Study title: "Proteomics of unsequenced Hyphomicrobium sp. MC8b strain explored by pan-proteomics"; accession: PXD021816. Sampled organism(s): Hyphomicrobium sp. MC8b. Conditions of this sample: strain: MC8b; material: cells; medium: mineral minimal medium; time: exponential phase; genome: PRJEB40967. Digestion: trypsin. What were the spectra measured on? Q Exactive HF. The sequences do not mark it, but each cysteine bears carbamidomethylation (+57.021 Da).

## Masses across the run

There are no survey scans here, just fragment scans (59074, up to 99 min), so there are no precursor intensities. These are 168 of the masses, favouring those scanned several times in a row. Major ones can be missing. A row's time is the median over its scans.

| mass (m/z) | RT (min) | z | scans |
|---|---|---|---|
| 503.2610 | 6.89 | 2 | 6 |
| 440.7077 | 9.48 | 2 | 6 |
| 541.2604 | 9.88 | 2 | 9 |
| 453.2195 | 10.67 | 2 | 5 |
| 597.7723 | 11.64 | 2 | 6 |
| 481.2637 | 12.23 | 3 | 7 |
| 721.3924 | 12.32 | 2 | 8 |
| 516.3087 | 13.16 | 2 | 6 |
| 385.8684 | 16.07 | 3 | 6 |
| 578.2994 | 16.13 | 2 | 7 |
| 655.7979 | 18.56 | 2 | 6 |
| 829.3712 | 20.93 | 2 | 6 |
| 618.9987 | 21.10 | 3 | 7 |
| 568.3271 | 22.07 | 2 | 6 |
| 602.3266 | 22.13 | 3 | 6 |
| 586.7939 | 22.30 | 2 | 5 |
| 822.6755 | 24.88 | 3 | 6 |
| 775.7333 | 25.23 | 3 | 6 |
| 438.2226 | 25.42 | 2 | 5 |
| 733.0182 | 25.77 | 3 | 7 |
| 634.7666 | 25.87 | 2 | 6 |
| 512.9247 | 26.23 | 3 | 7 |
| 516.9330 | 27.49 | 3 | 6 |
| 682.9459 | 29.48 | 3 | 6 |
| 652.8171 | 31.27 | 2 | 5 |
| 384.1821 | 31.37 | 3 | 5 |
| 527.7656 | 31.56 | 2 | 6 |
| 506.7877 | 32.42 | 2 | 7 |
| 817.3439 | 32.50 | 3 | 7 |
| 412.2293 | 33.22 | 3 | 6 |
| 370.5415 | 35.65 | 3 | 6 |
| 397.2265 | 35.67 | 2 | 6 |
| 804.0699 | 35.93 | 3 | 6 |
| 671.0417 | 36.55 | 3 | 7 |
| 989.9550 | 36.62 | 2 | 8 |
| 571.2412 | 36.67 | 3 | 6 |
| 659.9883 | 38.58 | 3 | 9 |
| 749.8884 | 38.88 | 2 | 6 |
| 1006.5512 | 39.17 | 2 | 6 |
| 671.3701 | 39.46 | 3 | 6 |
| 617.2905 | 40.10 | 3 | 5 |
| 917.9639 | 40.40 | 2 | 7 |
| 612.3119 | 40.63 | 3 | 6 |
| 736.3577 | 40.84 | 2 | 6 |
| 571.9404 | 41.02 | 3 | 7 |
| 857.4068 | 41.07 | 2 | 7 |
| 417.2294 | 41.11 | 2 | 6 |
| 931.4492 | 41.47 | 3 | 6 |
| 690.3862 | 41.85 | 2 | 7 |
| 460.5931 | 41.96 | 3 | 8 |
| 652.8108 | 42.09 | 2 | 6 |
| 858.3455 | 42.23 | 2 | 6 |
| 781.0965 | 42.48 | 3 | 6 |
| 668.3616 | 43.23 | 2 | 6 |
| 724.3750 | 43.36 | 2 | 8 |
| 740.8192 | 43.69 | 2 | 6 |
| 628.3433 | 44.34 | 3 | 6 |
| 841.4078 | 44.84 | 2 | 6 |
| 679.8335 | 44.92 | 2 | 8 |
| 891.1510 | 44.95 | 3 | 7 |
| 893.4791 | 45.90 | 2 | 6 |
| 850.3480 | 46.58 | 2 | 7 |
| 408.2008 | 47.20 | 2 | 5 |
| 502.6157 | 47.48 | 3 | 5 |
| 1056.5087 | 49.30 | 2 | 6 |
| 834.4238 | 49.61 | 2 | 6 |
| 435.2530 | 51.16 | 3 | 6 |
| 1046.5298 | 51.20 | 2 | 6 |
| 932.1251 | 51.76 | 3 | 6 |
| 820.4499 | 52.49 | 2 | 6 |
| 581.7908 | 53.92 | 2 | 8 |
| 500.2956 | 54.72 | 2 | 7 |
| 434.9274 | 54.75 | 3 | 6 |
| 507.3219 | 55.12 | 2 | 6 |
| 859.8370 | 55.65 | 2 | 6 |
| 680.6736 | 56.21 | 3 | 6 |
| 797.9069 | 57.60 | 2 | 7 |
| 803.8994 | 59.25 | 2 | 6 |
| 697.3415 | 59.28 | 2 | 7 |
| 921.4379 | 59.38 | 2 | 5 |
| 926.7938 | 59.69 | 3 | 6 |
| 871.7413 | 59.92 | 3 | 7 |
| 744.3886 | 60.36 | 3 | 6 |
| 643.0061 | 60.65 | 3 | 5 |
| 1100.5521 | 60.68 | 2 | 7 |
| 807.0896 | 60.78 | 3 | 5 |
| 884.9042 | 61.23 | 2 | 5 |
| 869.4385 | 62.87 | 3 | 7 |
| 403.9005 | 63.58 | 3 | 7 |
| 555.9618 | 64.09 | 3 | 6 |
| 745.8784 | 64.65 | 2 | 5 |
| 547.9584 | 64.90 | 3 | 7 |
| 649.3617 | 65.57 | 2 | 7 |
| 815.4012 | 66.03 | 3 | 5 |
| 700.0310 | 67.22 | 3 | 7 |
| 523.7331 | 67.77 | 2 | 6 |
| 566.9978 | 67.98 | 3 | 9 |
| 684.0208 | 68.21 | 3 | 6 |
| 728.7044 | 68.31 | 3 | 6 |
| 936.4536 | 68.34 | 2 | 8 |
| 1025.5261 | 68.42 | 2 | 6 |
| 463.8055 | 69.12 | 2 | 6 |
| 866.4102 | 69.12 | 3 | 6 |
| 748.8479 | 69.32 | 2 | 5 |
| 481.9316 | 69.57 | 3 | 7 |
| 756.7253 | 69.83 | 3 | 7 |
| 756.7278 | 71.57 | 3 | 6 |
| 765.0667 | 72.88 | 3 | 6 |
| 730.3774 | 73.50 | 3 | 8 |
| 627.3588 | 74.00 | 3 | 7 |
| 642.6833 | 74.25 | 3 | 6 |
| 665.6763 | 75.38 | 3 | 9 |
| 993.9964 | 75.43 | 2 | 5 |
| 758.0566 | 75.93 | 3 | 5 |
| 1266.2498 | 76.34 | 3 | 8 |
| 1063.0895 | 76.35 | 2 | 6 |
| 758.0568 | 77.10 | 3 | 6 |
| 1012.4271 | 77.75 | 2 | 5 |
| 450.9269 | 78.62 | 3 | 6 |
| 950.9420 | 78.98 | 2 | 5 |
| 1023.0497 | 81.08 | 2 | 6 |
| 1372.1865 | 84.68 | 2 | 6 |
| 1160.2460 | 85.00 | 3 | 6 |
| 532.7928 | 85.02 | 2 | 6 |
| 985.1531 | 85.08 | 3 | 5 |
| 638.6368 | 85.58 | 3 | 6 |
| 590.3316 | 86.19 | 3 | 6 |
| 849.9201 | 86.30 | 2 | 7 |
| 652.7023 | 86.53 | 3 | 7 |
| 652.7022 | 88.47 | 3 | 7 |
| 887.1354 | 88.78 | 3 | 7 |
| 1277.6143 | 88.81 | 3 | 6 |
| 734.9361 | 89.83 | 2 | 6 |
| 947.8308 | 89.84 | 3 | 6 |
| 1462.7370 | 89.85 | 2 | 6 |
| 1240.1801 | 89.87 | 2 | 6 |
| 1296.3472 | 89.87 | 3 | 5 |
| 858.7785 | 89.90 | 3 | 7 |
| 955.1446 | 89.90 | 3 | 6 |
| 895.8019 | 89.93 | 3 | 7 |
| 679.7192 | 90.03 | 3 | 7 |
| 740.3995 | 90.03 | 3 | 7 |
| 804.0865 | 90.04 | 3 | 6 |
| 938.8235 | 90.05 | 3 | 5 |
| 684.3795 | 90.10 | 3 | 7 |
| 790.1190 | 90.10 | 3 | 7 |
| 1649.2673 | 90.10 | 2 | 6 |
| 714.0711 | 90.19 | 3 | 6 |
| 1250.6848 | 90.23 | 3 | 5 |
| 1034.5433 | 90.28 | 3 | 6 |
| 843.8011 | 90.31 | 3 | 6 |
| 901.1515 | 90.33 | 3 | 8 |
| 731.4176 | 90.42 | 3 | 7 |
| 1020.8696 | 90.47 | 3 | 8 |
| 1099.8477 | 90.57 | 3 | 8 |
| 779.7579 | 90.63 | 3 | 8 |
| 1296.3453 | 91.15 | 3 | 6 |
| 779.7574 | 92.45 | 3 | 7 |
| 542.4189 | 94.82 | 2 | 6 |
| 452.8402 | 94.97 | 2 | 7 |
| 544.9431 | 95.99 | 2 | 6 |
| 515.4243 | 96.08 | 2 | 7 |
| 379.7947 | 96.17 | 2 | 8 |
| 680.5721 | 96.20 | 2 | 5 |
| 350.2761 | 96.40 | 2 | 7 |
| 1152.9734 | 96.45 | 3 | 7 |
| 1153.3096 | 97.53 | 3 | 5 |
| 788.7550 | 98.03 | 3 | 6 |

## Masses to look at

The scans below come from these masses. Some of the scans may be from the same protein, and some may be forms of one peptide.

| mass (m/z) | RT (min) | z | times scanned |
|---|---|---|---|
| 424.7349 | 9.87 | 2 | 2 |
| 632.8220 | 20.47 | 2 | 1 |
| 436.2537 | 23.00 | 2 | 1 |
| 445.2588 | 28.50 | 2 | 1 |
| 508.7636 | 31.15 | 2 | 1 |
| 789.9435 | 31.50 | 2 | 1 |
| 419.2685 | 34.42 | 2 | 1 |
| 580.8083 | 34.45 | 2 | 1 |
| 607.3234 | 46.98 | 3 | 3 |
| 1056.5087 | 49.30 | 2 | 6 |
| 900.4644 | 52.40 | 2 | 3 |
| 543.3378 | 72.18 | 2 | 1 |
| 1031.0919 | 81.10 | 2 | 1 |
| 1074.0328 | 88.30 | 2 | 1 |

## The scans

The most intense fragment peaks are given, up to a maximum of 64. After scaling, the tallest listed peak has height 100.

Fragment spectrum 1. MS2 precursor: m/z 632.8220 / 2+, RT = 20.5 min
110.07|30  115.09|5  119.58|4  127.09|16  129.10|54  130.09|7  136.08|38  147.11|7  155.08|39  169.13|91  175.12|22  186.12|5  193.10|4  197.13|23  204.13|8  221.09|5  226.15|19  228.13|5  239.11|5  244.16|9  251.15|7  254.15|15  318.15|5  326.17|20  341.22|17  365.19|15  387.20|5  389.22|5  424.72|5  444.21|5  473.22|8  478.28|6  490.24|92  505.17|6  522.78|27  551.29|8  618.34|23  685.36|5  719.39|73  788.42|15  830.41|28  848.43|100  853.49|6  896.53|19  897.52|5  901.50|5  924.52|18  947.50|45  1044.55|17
Best match: YGPVETKPMSR
ID confidence: 99%
Lower-ranked matches: none
Protein: Dihydrolipoamide acetyltransferase component of pyruvate dehydrogenase complex (SAMN04488557_0382, A0A1I7MUY8, Hyphomicrobium facile)
Interpreted peaks: 127.09 GP-CO internal, 136.08 Y immonium, 155.08 GP internal, 169.13 PV-CO internal, 175.12 y1, 193.10 a2, 197.13 PV internal, 221.09 b2, 226.15 KP internal, 254.15 GPV internal, 318.15 b3, 326.17 PVE internal, 424.72 y7++, 473.22 y4-NH3, 490.24 y4, 522.78 y9++, 551.29 y10++, 618.34 y5, 719.39 y6, 848.43 y7, 947.50 y8, 1044.55 y9
Likely co-fragmented peptide: VQHLVQVEEGK/2 at m/z 633.35, with 147.11 y1, 204.13 y2, 228.13 b2, 365.19 b3, 478.28 b4, 788.42 y7, 901.50 y8

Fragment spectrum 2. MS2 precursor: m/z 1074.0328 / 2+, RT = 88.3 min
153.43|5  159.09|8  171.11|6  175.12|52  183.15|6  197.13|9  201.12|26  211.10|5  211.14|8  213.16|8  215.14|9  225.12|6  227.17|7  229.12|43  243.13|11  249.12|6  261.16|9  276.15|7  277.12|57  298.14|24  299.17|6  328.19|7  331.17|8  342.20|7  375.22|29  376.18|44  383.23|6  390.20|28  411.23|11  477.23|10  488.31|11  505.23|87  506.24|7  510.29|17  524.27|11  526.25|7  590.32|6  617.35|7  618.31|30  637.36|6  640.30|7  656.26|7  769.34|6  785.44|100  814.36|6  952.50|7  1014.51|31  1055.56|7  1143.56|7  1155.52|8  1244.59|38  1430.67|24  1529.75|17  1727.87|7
Best match: DLFEIVWTEGGDPAEIVEK
ID confidence: 99%
Lower-ranked matches: none
Interpreted peaks: 159.09 W immonium, 201.12 a2, 211.10 b2-H2O, 213.16 IV internal, 215.14 EI-CO internal, 225.12 EI-H2O internal, 229.12 b2, 243.13 EI internal, 249.12 FE-CO internal, 261.16 LF internal, 276.15 y2, 277.12 FE internal, 298.14 PAE internal, 342.20 EIV internal, 375.22 y3, 376.18 b3, 390.20 LFE internal, 477.23 a4, 488.31 y4, 505.23 b4, 510.29 PAEIV internal, 590.32 a5, 617.35 y5, 618.31 b5, 785.44 y7, 1014.51 y10, 1143.56 y11, 1244.59 y12, 1430.67 y13, 1529.75 y14

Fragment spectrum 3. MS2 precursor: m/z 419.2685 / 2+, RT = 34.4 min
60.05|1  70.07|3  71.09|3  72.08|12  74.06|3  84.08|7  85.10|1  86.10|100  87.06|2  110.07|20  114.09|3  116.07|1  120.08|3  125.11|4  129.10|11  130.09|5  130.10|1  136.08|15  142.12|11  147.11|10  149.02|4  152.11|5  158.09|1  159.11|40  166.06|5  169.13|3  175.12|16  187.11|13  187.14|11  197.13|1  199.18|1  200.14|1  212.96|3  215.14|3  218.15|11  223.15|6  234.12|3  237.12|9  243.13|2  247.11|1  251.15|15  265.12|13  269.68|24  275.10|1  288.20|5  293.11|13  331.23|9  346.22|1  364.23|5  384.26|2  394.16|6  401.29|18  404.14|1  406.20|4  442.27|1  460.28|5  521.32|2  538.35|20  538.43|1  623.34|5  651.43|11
Best match: SVIHLLR
ID confidence: 85%
Lower-ranked matches: none
Protein: DNA-binding transcriptional regulator, MarR family (SAMN04488557_4168, A0A1I7NWV9, Hyphomicrobium facile)
Interpreted peaks: 60.05 a1, 72.08 V immonium, 86.10 L/I immonium, 110.07 H immonium, 158.09 y1-NH3, 159.11 a2, 175.12 y1, 187.11 b2, 223.15 IH-CO internal, 251.15 IH internal, 269.68 y4++, 288.20 y2, 364.23 IHL internal, 384.26 y3-NH3, 401.29 y3, 521.32 y4-NH3, 538.35 y4, 651.43 y5

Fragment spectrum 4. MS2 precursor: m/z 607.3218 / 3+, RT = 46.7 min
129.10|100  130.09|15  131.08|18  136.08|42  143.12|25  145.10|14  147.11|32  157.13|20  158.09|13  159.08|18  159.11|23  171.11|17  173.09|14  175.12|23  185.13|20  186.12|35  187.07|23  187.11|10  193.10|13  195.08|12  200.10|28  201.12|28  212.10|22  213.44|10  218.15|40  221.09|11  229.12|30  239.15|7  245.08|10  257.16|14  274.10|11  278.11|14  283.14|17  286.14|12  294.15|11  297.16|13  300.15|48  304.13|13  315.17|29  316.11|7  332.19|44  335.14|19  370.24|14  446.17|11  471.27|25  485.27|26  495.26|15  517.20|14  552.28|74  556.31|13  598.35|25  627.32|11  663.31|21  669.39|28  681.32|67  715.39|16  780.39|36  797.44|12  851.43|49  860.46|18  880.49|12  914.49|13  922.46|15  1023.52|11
Best match: GKALDLAQTAAVEGYNAK
ID confidence: 99%
Lower-ranked matches: none
Interpreted peaks: 129.10 y1-H2O, 130.09 y1-NH3, 136.08 Y immonium, 143.12 AV-CO internal, 145.10 TA-CO internal, 147.11 y1, 157.13 AL-CO internal, 159.08 EG-CO internal, 171.11 AV internal, 173.09 TA internal, 185.13 AL internal, 186.12 b2, 187.07 EG internal, 193.10 GY-CO internal, 200.10 AQ internal, 201.12 y2-NH3, 218.15 y2, 221.09 GY internal, 229.12 LD internal, 239.15 b3-H2O, 257.16 b3, 278.11 YN internal, 286.14 VEG internal, 300.15 ALD internal, 315.17 y3-NH3, 332.19 y3, 335.14 GYN internal, 370.24 b4, 485.27 b5, 495.26 y4, 552.28 y5, 598.35 b6, 663.31 y6-H2O, 669.39 b7, 681.32 y6, 780.39 y7, 797.44 b8, 851.43 y8, 880.49 b9-H2O, 922.46 y9, 1023.52 y10

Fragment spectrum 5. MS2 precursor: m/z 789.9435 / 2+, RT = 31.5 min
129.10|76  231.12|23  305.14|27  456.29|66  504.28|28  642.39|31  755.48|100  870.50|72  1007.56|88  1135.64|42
Best match: GAGGSIKHDISVPIAR isolated at M+1
ID confidence: 90%
Lower-ranked matches: none
Protein: FAD linked oxidase (HYPDE_39448, N0B951, Hyphomicrobium denitrificans)
Interpreted peaks: 456.29 y4, 504.28 y9++, 642.39 y6, 755.48 y7, 870.50 y8, 1007.56 y9, 1135.64 y10

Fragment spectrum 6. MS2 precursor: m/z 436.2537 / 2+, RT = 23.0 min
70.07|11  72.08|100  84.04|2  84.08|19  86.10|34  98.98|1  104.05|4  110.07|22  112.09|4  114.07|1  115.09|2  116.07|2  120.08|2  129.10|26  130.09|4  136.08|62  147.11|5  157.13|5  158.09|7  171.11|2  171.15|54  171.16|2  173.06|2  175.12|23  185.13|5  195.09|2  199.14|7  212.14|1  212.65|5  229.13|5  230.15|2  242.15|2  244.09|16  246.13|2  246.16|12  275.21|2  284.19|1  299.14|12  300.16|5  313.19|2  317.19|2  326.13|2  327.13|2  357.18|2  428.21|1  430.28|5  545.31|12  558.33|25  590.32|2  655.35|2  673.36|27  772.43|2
Best match: VVDGALAAR
ID confidence: 99%
Lower-ranked matches: none
Protein: Dihydrolipoamide acetyltransferase component of pyruvate dehydrogenase complex (SAMN04488557_0382, A0A1I7MUY8, Hyphomicrobium facile)
Interpreted peaks: 72.08 V immonium, 86.10 L/I immonium, 112.09 R-NH3 immonium, 157.13 AL-CO internal, 158.09 y1-NH3, 171.15 a2, 173.06 DG internal, 175.12 y1, 185.13 AL internal, 199.14 b2, 229.13 y2-NH3, 242.15 GAL internal, 244.09 DGA internal, 246.16 y2, 300.16 y3-NH3, 313.19 GALA internal, 317.19 y3, 357.18 DGAL internal, 430.28 y4, 558.33 y6, 655.35 y7-H2O, 673.36 y7, 772.43 y8

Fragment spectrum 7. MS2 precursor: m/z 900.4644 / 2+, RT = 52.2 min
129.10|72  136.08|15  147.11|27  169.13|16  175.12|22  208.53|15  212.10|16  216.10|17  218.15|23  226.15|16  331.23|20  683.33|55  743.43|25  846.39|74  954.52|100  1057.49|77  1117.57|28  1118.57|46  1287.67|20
Best match: unknown

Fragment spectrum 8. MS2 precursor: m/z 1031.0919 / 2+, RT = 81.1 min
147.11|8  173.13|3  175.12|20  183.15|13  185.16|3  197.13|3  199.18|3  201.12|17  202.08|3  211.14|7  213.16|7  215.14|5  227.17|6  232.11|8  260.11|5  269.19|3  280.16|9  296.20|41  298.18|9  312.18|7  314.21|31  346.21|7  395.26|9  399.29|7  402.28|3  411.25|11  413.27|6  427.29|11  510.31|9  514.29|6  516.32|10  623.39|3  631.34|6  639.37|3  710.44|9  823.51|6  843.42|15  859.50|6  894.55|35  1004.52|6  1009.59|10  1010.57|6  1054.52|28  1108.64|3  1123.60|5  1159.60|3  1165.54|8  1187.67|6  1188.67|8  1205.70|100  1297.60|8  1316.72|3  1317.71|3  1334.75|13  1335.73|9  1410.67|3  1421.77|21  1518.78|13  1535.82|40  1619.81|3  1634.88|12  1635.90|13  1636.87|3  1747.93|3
Best match: LSILVNSEPVDALSIVVHR
ID confidence: 99%
Lower-ranked matches: none
Interpreted peaks: 173.13 a2, 175.12 y1, 185.16 LV-CO internal, 197.13 PV internal, 199.18 IL-CO internal, 201.12 b2, 202.08 NS internal, 213.16 LV internal, 227.17 IL internal, 296.20 b3-H2O, 312.18 y2, 314.21 b3, 399.29 a4, 411.25 y3, 413.27 SILV internal, 427.29 b4, 510.31 y4, 623.39 y5, 710.44 y6, 823.51 y7, 894.55 y8, 1009.59 y9, 1108.64 y10, 1187.67 y11-H2O, 1188.67 y11-NH3, 1205.70 y11, 1316.72 y12-H2O, 1317.71 y12-NH3, 1334.75 y12, 1421.77 y13, 1518.78 y14-NH3, 1535.82 y14, 1634.88 y15

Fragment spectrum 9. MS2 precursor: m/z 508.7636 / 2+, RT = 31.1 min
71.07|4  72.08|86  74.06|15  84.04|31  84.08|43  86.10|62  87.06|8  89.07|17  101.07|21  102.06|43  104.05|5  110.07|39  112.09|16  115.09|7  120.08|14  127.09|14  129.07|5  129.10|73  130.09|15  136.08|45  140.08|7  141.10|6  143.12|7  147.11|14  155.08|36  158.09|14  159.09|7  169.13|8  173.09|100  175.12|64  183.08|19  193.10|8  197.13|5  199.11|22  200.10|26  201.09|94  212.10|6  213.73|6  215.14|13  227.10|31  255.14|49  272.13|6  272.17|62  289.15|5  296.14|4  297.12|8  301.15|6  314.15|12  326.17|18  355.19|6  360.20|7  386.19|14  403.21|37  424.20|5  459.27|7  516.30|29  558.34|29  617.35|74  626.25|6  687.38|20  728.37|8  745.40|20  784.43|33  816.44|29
Best match: AEAQTLMPR
ID confidence: 99%
Lower-ranked matches: none
Protein: Ribokinase (SAMN04488557_1681, A0A1I7NDA8, Hyphomicrobium facile)
Interpreted peaks: 74.06 T immonium, 84.04 E-H2O immonium, 86.10 L/I immonium, 101.07 Q immonium, 102.06 E immonium, 104.05 M immonium, 112.09 R-NH3 immonium, 158.09 y1-NH3, 173.09 a2, 175.12 y1, 183.08 b2-H2O, 197.13 TL-H2O internal, 200.10 AQ internal, 201.09 b2, 215.14 TL internal, 255.14 y2-NH3, 272.13 b3, 272.17 y2, 301.15 AQT internal, 386.19 y3-NH3, 403.21 y3, 516.30 y4, 617.35 y5, 728.37 y6-NH3, 745.40 y6, 816.44 y7

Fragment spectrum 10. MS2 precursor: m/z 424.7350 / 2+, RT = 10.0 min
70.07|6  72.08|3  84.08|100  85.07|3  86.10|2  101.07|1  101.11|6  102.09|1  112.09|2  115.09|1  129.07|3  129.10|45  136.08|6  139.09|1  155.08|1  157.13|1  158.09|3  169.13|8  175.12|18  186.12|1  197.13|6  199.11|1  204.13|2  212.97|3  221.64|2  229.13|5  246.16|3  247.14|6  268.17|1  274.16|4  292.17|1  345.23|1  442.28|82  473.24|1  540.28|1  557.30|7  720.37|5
Best match: KYDPVAR
ID confidence: 99%
Lower-ranked matches: none
Protein: Large ribosomal subunit protein bL33 (rpmG, N0BDY3, Hyphomicrobium denitrificans)
Interpreted peaks: 70.07 P immonium, 72.08 V immonium, 84.08 K-NH3 immonium, 101.11 a1, 112.09 R-NH3 immonium, 136.08 Y immonium, 158.09 y1-NH3, 169.13 PV-CO internal, 175.12 y1, 197.13 PV internal, 221.64 y4++, 229.13 y2-NH3, 246.16 y2, 268.17 PVA internal, 274.16 b2-H2O, 292.17 b2, 345.23 y3, 442.28 y4, 540.28 y5-NH3, 557.30 y5, 720.37 y6

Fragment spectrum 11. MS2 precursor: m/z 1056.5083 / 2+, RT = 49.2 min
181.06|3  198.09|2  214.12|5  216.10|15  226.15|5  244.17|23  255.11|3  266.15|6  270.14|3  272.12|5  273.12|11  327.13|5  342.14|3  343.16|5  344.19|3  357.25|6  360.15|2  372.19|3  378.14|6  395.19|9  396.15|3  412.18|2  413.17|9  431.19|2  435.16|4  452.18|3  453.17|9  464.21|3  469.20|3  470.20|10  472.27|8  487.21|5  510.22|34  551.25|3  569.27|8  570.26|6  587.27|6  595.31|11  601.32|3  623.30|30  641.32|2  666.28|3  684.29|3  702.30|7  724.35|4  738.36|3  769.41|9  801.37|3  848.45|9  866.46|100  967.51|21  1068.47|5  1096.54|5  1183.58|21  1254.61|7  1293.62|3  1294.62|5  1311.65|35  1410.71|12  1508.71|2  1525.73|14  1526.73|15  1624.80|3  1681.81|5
Best match: not identified

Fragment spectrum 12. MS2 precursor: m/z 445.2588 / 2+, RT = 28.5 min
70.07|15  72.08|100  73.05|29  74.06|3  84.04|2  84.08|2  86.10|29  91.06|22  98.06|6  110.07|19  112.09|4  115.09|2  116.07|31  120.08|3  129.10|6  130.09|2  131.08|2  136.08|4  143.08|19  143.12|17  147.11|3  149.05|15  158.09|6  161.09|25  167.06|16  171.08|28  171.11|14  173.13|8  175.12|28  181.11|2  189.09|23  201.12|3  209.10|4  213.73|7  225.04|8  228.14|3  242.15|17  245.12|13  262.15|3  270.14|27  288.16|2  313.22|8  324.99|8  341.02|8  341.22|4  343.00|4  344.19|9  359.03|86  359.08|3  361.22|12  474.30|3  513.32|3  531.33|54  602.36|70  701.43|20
Best match: STVAGIVSR
ID confidence: 99%
Lower-ranked matches: none
Protein: DNA-binding transcriptional regulator, MarR family (SAMN04488557_4168, A0A1I7NWV9, Hyphomicrobium facile)
Interpreted peaks: 72.08 V immonium, 74.06 T immonium, 86.10 L/I immonium, 112.09 R-NH3 immonium, 143.12 VA-CO internal, 158.09 y1-NH3, 161.09 a2, 171.08 b2-H2O, 171.11 VA internal, 173.13 TV-CO internal, 175.12 y1, 189.09 b2, 201.12 TV internal, 228.14 VAG internal, 242.15 AGI internal, 245.12 y2-NH3, 262.15 y2, 270.14 b3-H2O, 288.16 b3, 341.22 VAGI internal, 344.19 y3-NH3, 361.22 y3, 474.30 y4, 513.32 y5-H2O, 531.33 y5, 602.36 y6, 701.43 y7

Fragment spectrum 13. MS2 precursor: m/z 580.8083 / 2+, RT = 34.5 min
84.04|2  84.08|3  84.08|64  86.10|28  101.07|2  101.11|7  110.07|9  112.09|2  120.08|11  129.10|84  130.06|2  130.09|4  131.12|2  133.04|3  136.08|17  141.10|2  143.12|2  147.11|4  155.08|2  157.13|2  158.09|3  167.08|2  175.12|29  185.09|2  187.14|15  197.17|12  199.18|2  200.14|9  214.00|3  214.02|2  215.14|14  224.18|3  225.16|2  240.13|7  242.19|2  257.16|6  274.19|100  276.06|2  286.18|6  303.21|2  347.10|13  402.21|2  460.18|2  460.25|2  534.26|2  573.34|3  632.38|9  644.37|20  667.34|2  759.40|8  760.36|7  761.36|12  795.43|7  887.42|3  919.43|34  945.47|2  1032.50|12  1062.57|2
Best match: KICDALADVR
ID confidence: 99%
Lower-ranked matches: none
Protein: Dihydrolipoamide acetyltransferase component of pyruvate dehydrogenase complex (SAMN04488557_0382, A0A1I7MUY8, Hyphomicrobium facile)
Interpreted peaks: 84.08 K-NH3 immonium, 86.10 L/I immonium, 101.11 a1, 112.09 R-NH3 immonium, 133.04 C(cam) immonium, 158.09 y1-NH3, 175.12 y1, 224.18 b2-H2O, 225.16 b2-NH3, 242.19 b2, 257.16 y2-NH3, 274.19 y2, 276.06 CD internal, 347.10 CDA internal, 402.21 b3, 460.18 ICDA internal, 460.25 y4, 573.34 y5, 644.37 y6, 759.40 y7, 887.42 b8, 919.43 y8, 1032.50 y9

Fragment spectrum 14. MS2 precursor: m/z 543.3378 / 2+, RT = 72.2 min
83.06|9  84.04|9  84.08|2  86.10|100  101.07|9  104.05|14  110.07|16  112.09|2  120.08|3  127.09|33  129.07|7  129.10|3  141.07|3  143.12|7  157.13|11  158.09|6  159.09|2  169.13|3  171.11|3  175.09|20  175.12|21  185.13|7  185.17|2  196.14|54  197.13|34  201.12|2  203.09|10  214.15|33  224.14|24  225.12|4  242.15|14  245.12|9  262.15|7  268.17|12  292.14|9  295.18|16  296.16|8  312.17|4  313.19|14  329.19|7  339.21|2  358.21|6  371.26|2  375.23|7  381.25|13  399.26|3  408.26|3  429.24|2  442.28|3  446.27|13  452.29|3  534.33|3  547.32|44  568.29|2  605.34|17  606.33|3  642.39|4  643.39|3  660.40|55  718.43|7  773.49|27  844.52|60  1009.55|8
Best match: QLAILTAISR
ID confidence: 99%
Lower-ranked matches: none
Protein: DNA-binding transcriptional regulator, MarR family (SAMN04488557_4168, A0A1I7NWV9, Hyphomicrobium facile)
Interpreted peaks: 84.04 Q-NH3 immonium, 86.10 L/I immonium, 101.07 a1, 112.09 R-NH3 immonium, 157.13 LA-CO internal, 158.09 y1-NH3, 175.12 y1, 185.13 LA internal, 201.12 IS internal, 214.15 a2, 224.14 b2-H2O, 225.12 b2-NH3, 242.15 b2, 245.12 y2-NH3, 262.15 y2, 295.18 b3-H2O, 296.16 b3-NH3, 313.19 b3, 358.21 y3-NH3, 375.23 y3, 399.26 AILT internal, 408.26 b4-H2O, 429.24 y4-NH3, 446.27 y4, 534.33 parent-H2O++, 547.32 y5, 642.39 y6-H2O, 660.40 y6, 773.49 y7, 844.52 y8
Likely co-fragmented peptide: AMLGIMPGHIYLPGR/3 at m/z 542.63, with 203.09 b2, 329.19 y3, 442.28 y4, 605.34 y5, 718.43 y6

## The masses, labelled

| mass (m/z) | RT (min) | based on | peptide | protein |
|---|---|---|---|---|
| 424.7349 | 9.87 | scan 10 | KYDPVAR | rpmG |
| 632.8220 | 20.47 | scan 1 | YGPVETKPMSR | Dihydrolipoamide acetyltransferase component of pyruvate dehydrogenase complex (A0A1I7MUY8) |
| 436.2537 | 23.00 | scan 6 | VVDGALAAR | Dihydrolipoamide acetyltransferase component of pyruvate dehydrogenase complex (A0A1I7MUY8) |
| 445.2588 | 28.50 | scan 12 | STVAGIVSR | DNA-binding transcriptional regulator, MarR family (A0A1I7NWV9) |
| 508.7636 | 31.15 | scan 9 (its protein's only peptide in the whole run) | AEAQTLMPR | Ribokinase (A0A1I7NDA8) (rests on one peptide) |
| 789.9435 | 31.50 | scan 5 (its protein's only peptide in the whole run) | GAGGSIKHDISVPIAR isolated at M+1 | FAD linked oxidase (N0B951) (rests on one peptide) |
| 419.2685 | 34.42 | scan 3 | SVIHLLR | DNA-binding transcriptional regulator, MarR family (A0A1I7NWV9) |
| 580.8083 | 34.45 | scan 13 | KICDALADVR | Dihydrolipoamide acetyltransferase component of pyruvate dehydrogenase complex (A0A1I7MUY8) |
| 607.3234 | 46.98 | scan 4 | GKALDLAQTAAVEGYNAK | - |
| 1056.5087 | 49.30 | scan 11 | unknown | - |
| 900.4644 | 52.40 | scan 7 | unknown | - |
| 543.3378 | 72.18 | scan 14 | QLAILTAISR | DNA-binding transcriptional regulator, MarR family (A0A1I7NWV9) |
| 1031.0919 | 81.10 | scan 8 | LSILVNSEPVDALSIVVHR | - |
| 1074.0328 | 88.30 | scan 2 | DLFEIVWTEGGDPAEIVEK | - |

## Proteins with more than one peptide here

- Scans 1, 6 and 13: 3 peptides of Dihydrolipoamide acetyltransferase component of pyruvate dehydrogenase complex (SAMN04488557_0382, A0A1I7MUY8, Hyphomicrobium facile). These scans cover residues 206-216, 412-420 and 424-433 of its 437 residues.
- Scans 3, 12 and 14: 3 peptides of DNA-binding transcriptional regulator, MarR family (SAMN04488557_4168, A0A1I7NWV9, Hyphomicrobium facile). These scans cover residues 12-18, 41-50 and 68-76 of its 151 residues.